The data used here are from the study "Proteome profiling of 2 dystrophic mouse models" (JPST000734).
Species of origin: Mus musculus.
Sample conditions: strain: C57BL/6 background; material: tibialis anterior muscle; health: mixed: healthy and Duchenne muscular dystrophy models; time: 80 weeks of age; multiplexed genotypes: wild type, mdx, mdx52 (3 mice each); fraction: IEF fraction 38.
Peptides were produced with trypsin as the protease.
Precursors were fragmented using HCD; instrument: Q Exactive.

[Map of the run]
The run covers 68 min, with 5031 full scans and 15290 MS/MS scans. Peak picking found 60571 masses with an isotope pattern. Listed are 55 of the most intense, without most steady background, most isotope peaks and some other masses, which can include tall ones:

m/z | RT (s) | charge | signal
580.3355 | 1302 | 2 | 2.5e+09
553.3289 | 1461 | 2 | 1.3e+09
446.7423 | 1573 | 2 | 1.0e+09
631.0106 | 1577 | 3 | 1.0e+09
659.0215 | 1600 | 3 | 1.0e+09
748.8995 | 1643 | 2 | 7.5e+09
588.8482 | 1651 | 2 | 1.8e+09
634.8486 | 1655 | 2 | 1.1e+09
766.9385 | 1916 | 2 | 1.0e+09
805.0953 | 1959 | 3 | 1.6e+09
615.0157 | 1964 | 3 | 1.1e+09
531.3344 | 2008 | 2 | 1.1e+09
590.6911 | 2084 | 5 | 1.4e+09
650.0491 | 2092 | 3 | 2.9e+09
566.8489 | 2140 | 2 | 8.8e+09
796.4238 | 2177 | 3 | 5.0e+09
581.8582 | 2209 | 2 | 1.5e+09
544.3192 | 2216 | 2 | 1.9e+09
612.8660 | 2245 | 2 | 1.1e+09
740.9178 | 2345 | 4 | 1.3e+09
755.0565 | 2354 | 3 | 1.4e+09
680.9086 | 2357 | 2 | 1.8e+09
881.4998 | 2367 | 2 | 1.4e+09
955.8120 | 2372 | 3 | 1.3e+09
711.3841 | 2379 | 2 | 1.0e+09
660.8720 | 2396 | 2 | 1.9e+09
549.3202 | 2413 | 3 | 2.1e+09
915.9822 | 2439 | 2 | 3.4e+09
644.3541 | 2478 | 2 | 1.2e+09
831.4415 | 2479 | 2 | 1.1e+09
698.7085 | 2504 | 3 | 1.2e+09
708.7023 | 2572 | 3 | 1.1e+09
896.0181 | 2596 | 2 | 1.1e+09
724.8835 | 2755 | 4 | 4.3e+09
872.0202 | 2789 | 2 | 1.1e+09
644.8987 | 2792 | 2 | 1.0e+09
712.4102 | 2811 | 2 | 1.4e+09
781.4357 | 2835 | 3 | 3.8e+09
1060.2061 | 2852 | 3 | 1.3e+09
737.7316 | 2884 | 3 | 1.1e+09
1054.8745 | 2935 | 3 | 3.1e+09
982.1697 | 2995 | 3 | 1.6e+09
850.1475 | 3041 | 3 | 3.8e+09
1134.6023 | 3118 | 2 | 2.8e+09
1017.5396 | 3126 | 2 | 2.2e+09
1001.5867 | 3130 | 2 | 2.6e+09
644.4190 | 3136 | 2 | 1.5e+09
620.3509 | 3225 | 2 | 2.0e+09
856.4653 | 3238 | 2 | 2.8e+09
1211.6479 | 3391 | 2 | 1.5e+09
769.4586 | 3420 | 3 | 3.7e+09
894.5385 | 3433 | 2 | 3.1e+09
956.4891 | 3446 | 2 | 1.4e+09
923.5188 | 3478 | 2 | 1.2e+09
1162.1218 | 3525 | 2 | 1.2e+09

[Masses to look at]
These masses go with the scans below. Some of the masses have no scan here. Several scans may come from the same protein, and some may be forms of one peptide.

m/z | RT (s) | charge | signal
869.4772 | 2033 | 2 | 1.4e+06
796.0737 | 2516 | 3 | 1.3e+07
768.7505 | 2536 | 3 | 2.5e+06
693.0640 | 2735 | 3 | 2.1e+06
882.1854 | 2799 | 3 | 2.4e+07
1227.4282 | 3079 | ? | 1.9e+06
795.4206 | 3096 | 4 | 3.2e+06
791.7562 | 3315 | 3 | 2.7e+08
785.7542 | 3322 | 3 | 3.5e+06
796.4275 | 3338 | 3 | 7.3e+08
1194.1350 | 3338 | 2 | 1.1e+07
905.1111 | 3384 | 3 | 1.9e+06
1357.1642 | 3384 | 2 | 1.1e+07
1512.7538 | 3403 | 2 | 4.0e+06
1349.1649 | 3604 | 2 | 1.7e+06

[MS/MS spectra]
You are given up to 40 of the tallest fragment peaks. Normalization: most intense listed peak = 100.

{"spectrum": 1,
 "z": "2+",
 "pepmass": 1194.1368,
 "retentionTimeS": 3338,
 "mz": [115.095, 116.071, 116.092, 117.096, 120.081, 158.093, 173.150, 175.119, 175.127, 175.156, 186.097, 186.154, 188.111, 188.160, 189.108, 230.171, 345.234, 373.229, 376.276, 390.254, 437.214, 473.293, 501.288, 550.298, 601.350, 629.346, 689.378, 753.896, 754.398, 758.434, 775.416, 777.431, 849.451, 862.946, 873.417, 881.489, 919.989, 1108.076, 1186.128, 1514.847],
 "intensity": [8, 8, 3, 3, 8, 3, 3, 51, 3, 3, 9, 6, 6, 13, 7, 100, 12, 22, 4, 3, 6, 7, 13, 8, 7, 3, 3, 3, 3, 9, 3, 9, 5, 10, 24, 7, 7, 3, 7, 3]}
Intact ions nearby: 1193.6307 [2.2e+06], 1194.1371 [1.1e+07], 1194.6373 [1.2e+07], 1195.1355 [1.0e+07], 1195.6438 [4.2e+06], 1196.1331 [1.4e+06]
Matches:
1. [+229.1629]-E[+14.0157]QQEDFK[+229.1629]EAFLLFDR - probable
Protein: Myosin light chain 1/3, skeletal muscle isoform (Myl1, P05977)
Peaks accounted for:
120.081	imm(F)
158.093	y1-NH3+
175.119	y1+
230.171	tag ion
345.234	a1+
373.229	b1+
437.214	y3+
473.293	a2+
501.288	b2+
550.298	y4+
601.350	a3+
629.346	b3+
689.378	b7++
753.896	b8++
754.398	b8++ M+1
862.946	b10++
873.417	b5+
881.489	y7+
1514.847	y10+

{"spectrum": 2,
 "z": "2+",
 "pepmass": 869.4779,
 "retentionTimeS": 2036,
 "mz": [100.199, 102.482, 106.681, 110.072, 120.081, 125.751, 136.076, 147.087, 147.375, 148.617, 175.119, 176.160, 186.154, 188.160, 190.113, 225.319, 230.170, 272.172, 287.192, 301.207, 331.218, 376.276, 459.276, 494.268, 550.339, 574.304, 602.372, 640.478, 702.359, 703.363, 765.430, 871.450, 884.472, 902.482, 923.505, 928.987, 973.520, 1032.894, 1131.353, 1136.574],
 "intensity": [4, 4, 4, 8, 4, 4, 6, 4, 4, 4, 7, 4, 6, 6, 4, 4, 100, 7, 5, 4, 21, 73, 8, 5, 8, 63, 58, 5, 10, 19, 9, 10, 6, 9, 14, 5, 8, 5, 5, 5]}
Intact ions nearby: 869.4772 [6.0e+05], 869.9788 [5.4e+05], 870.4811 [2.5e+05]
Matches:
1. [+229.1629]-TQDQLSAYPEK[+229.1629] - confident
Protein: Trafficking protein particle complex 8 (Trappc8, A0A286YCX6)
Peaks accounted for:
136.076	imm(Y)
230.170	tag ion
331.218	b1+
376.276	y1+
459.276	b2+
574.304	b3+
602.372	y3+
702.359	b4+
765.430	y4+
884.472	b6-H2O+
902.482	b6+
923.505	y6+
973.520	b7+
1136.574	b8+

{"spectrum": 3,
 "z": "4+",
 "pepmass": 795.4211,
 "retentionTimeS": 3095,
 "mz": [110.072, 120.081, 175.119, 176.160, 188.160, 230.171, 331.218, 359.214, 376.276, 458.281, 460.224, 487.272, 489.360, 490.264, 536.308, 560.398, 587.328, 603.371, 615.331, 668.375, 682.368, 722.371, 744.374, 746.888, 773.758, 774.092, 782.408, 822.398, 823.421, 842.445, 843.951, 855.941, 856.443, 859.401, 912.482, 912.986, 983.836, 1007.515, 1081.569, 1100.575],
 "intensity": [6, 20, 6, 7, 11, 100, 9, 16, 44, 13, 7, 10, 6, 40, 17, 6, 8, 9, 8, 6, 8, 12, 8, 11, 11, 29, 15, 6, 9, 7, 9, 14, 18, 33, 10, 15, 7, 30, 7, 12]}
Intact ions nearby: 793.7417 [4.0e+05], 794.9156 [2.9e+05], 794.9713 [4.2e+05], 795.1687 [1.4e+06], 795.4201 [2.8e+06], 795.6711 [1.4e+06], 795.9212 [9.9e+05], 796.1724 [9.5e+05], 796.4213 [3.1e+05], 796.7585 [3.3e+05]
Matches:
1. [+229.1629]-EQQEDFK[+229.1629]EAFLLFDRTGEC[+57.0215]K[+229.1629] isolated at M+1 - confident
Protein: Myosin light chain 1/3, skeletal muscle isoform (Myl1, P05977)
Peaks accounted for:
120.081	imm(F)
230.171	tag ion
331.218	a1+
359.214	b1+
376.276	y1+
487.272	b2+
490.264	y6++
536.308	y2+
615.331	b3+
682.368	b7++
722.371	y4+
744.374	b4+
746.888	b8++
773.758	y15+++
774.092	y15+++ M+1
782.408	b9++
823.421	y5+
855.941	b10++
856.443	b10++ M+1
859.401	b5+
912.482	b11++
912.986	b11++ M+1

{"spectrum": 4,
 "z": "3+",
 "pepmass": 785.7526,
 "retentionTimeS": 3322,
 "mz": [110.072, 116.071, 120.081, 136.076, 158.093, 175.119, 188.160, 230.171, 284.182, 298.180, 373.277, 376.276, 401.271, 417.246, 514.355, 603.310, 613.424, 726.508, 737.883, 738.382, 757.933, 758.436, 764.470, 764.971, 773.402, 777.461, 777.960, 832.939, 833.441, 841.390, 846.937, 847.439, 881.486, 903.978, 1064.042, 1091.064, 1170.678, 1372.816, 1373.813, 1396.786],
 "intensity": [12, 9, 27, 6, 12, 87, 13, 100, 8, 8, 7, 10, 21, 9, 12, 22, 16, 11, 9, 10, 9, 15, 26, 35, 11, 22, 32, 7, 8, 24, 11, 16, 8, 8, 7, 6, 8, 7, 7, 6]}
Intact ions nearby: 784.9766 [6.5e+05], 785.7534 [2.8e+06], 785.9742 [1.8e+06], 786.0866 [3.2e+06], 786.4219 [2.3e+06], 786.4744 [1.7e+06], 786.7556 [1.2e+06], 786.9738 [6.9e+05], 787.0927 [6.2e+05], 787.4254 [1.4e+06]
Matches:
1. [+229.1629]-EQQED[-18.0106]FK[+229.1629]EAFLLFDR - unlikely
2. [+229.1629]-EQQE[-18.0106]DFK[+229.1629]EAFLLFDR - unlikely
3. [+229.1629]-E[-18.0106]QQEDFK[+229.1629]EAFLLFDR - unlikely
Protein: Myosin light chain 1/3, skeletal muscle isoform (Myl1, P05977), if the peptide is right
Fragments explained for the leading candidate:
120.081	imm(F)
158.093	y1-NH3+
175.119	y1+
230.171	tag ion
737.883	b8++
738.382	b8++ M+1
757.933	y10++
758.436	y10++ M+1
773.402	b9++
841.390	b5+
846.937	b10++
847.439	b10++ M+1
881.486	y7+
1091.064	b14++

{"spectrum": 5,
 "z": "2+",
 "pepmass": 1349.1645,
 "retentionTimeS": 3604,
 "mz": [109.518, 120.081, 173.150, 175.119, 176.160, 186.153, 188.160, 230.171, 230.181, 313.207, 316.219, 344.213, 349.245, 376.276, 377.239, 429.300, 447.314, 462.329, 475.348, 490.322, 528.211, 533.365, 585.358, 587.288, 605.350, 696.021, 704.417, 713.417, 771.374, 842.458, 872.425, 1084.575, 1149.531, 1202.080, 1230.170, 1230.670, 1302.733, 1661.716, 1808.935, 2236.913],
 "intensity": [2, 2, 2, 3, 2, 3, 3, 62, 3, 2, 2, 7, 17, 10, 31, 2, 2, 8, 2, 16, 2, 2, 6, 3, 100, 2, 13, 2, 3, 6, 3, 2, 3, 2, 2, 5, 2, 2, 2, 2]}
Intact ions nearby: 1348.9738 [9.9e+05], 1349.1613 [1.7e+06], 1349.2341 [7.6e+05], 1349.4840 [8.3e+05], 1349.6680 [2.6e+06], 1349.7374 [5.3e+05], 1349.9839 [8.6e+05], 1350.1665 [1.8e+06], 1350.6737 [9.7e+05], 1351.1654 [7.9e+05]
Matches:
1. [+229.1629]-FIDVPTLC[+57.0215]EMLNYTPSPSNNR - probable
Protein: Mannose-6-phosphate isomerase (Mpi, Q924M7)
Peaks accounted for:
120.081	imm(F)
175.119	y1+
230.171	tag ion
349.245	a1+
377.239	b1+
462.329	a2+
490.322	b2+
587.288	y5+
605.350	b3+
704.417	b4+
771.374	y7+
872.425	y8+
1149.531	y10+

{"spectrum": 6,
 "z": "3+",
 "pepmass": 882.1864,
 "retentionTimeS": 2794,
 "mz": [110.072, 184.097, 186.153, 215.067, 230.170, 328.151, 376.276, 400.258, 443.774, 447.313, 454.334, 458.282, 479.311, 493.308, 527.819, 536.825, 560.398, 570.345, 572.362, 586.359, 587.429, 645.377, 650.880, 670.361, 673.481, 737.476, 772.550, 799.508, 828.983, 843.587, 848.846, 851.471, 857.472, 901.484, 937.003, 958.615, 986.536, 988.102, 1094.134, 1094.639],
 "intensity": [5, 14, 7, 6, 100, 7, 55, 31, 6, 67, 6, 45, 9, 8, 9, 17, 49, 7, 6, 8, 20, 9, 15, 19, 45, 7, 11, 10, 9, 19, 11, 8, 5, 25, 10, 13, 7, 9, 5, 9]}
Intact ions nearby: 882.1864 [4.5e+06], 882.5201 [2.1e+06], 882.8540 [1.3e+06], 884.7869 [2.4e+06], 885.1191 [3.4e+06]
Matches:
1. [+229.1629]-K[+229.1629]PDSVSVETGK[+100.0160]DAVILAK[+229.1629] - probable
Protein: Myosin-binding protein C, fast-type (Mybpc2, Q5XKE0)
Peaks accounted for:
230.170	tag ion
376.276	y1+
400.258	b3++
443.774	b4++
447.313	y2+
493.308	b5++
527.819	b6-H2O++
536.825	b6++
560.398	y3+
586.359	b7++
587.429	b1+
650.880	b8++
673.481	y4+
772.550	y5+
799.508	b3+
843.587	y6+
901.484	b12++
937.003	b13++
958.615	y7+
986.536	b14++

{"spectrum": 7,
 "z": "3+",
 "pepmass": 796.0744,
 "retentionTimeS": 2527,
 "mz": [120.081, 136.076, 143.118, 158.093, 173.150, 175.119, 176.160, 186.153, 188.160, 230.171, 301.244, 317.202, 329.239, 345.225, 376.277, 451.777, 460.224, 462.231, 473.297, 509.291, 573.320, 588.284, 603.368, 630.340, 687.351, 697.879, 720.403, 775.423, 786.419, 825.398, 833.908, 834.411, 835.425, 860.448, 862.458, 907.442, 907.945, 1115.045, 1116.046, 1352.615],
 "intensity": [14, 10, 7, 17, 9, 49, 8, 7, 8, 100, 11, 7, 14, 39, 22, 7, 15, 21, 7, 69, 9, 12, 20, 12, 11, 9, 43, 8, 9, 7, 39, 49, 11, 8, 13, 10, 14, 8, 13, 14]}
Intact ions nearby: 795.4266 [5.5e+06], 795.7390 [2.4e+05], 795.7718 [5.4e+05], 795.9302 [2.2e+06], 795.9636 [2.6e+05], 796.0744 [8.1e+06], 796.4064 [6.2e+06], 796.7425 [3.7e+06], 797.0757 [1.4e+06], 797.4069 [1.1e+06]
Matches:
1. [+229.1629]-SNNK[+229.1629]DQGGYEDFVEGLR - confident
Protein: Myosin light chain 1/3, skeletal muscle isoform (Myl1, P05977)
Peaks accounted for:
120.081	imm(F)
136.076	imm(Y)
158.093	y1-NH3+
175.119	y1+
230.171	tag ion
317.202	b1+
345.225	y3+
451.777	b4++
509.291	b5++
573.320	b6++
630.340	b8++
720.403	y6+
825.398	b11-NH3++
833.908	b11++
834.411	b11++ M+1
835.425	y7+
907.442	b12++
907.945	b12++ M+1
1352.615	y12-NH3+

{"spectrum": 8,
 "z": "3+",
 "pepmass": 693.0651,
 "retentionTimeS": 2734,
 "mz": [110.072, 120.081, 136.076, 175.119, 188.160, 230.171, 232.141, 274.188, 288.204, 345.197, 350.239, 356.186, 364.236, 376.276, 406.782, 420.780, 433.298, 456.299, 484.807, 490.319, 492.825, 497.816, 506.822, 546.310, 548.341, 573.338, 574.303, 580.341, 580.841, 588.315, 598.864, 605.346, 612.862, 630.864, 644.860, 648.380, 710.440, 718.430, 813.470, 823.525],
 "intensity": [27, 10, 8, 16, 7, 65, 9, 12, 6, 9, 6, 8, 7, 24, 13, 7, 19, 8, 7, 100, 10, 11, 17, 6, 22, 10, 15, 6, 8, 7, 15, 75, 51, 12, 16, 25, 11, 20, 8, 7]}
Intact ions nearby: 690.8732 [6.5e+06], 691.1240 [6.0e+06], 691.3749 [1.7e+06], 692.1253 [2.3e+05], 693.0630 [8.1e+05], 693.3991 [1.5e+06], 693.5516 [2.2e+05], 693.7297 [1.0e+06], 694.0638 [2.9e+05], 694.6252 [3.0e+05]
Matches:
1. [+229.1629]-DRLLLATM[+15.9949]EALN[+0.9840]GGK[+229.1629] - confident
Protein: Aldehyde dehydrogenase 1A1 (Aldh1a1, P24549)
Peaks accounted for:
230.171	tag ion
345.197	b1+
364.236	b4++
376.276	y1+
420.780	b5++
433.298	y2+
456.299	b6++
490.319	y3+
497.816	b7-H2O++
506.822	b7++
580.341	b8++
580.841	b8++ M+1
588.315	y4-NH3+
605.346	y4+
644.860	b9++
710.440	b4-NH3+
718.430	y5+
823.525	b5-NH3+

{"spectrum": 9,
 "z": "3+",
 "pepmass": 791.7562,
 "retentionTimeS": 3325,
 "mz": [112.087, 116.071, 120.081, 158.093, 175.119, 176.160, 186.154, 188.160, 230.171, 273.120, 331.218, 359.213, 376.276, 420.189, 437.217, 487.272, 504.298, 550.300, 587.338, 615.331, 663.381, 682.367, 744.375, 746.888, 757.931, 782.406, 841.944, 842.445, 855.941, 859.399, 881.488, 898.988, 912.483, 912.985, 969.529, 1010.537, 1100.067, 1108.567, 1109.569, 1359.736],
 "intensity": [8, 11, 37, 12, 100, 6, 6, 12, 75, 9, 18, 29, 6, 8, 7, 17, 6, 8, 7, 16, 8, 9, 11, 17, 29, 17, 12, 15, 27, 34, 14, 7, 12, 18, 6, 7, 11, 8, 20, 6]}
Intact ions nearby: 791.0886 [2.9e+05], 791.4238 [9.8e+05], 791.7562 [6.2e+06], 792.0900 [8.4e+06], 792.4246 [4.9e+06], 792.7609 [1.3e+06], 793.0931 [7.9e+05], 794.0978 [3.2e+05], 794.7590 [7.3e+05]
Against scan 1, the neutral mass is about 14.01 Da lighter. The peaks in common include scan 1's y1+, y3+, y4+ and y7+. Shifted by that mass, divided by the ion's charge: scan 1's b1+ to 359.213, b2+ to 487.272, b3+ to 615.331, b5+ to 859.399, b7++ to 682.367.
Matches:
1. [+229.1629]-EQQEDFK[+229.1629]EAFLLFDR - confident
Protein: Myosin light chain 1/3, skeletal muscle isoform (Myl1, P05977)
Peaks accounted for:
112.087	imm(R-NH3)
120.081	imm(F)
158.093	y1-NH3+
175.119	y1+
230.171	tag ion
273.120	y2-NH3+
331.218	a1+
359.213	b1+
420.189	y3-NH3+
437.217	y3+
487.272	b2+
550.300	y4+
587.338	a3+
615.331	b3+
663.381	y5+
682.367	b7++
744.375	b4+
746.888	b8++
757.931	y10++
782.406	b9++
855.941	b10++
859.399	b5+
881.488	y7+
912.483	b11++
912.985	b11++ M+1
1010.537	y8+
1100.067	b14++

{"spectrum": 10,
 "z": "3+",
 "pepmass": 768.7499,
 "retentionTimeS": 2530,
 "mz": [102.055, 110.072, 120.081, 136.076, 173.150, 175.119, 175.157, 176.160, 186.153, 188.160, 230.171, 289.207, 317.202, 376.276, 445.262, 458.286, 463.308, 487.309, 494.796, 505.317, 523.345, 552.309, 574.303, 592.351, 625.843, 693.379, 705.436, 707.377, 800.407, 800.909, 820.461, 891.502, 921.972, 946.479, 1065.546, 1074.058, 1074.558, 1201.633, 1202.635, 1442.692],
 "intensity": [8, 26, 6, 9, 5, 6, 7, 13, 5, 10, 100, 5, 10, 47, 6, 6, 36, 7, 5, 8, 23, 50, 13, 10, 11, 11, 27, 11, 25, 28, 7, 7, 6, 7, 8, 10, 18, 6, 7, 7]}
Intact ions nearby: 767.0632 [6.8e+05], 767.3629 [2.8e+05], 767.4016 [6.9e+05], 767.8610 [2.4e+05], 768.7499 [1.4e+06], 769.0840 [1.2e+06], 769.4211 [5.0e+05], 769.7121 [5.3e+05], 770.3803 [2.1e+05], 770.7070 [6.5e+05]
Matches:
1. [+229.1629]-SQEGK[+229.1629]DFYADLESK[+229.1629] - confident
Protein: Tyrosine-protein phosphatase non-receptor type 23 (Ptpn23, Q6PB44)
Peaks accounted for:
102.055	imm(E)
120.081	imm(F)
136.076	imm(Y)
230.171	tag ion
289.207	a1+
317.202	b1+
376.276	y1+
445.262	b2+
463.308	y2+
494.796	b5++
552.309	b6++
574.303	b3+
592.351	y3+
625.843	b7++
705.436	y4+
707.377	b8++
800.407	b10++
800.909	b10++ M+1
820.461	y5+
891.502	y6+
921.972	y12-NH3++
1201.633	y8+
1202.635	y8+ M+1

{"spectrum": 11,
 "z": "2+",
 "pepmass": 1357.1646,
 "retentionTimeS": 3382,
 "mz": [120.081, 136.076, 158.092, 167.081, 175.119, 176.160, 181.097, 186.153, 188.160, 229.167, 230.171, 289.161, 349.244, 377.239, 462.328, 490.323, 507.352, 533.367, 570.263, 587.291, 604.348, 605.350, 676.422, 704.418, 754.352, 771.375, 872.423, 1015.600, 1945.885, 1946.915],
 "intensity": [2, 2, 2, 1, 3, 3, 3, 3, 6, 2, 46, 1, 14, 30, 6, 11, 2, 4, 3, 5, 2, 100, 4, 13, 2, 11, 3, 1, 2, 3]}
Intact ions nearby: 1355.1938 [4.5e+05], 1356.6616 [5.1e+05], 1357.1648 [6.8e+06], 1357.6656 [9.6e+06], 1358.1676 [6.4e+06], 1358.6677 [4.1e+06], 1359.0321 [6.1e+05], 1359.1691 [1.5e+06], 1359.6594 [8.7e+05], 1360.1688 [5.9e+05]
Against scan 5, this peptide measures about 16.00 Da heavier. The peaks in common include scan 5's b1+, b2+, b3+, b4+, y1+, y5+, y7+ and y8+.
Matches:
1. [+229.1629]-FIDVPTLC[+57.0215]EM[+15.9949]LNYTPSPSNNR - confident
Protein: Mannose-6-phosphate isomerase (Mpi, Q924M7)
Peaks accounted for:
120.081	imm(F)
136.076	imm(Y)
158.092	y1-NH3+
175.119	y1+
230.171	tag ion
289.161	y2+
349.244	a1+
377.239	b1+
462.328	a2+
490.323	b2+
570.263	y5-NH3+
587.291	y5+
605.350	b3+
676.422	a4+
704.418	b4+
754.352	y7-NH3+
771.375	y7+
872.423	y8+
1015.600	b7+

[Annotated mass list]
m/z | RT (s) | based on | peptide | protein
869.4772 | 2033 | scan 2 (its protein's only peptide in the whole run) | [+229.1629]-TQDQLSAYPEK[+229.1629] | Trappc8 (rests on one peptide)
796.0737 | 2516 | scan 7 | [+229.1629]-SNNK[+229.1629]DQGGYEDFVEGLR | Myl1
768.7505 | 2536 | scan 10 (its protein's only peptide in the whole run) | [+229.1629]-SQEGK[+229.1629]DFYADLESK[+229.1629] | Ptpn23 (rests on one peptide)
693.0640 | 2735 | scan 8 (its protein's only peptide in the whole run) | [+229.1629]-DRLLLATM[+15.9949]EALN[+0.9840]GGK[+229.1629] | Aldh1a1 (rests on one peptide)
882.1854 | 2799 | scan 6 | [+229.1629]-K[+229.1629]PDSVSVETGK[+100.0160]DAVILAK[+229.1629] | Mybpc2
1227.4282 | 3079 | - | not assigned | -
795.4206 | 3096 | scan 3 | [+229.1629]-EQQEDFK[+229.1629]EAFLLFDRTGEC[+57.0215]K[+229.1629] isolated at M+1 | Myl1
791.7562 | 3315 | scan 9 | [+229.1629]-EQQEDFK[+229.1629]EAFLLFDR | Myl1
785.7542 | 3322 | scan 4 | [+229.1629]-EQQED[-18.0106]FK[+229.1629]EAFLLFDR (only a guess) | Myl1, if the peptide is right
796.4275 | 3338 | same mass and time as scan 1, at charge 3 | [+229.1629]-E[+14.0157]QQEDFK[+229.1629]EAFLLFDR | Myl1
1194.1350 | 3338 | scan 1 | [+229.1629]-E[+14.0157]QQEDFK[+229.1629]EAFLLFDR | Myl1
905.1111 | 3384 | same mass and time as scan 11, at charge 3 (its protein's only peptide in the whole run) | [+229.1629]-FIDVPTLC[+57.0215]EM[+15.9949]LNYTPSPSNNR | Mpi (rests on one peptide)
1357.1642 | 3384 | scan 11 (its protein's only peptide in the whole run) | [+229.1629]-FIDVPTLC[+57.0215]EM[+15.9949]LNYTPSPSNNR | Mpi (rests on one peptide)
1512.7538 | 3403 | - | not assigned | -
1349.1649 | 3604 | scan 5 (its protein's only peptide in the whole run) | [+229.1629]-FIDVPTLC[+57.0215]EMLNYTPSPSNNR | Mpi (rests on one peptide)

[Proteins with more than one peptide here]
- Scans 1, 3, 7 and 9: 3 peptides of Myosin light chain 1/3, skeletal muscle isoform (Myl1, P05977). These scans cover residues 44-63 and 115-131 of its 188 residues. Scan 4 may belong here too.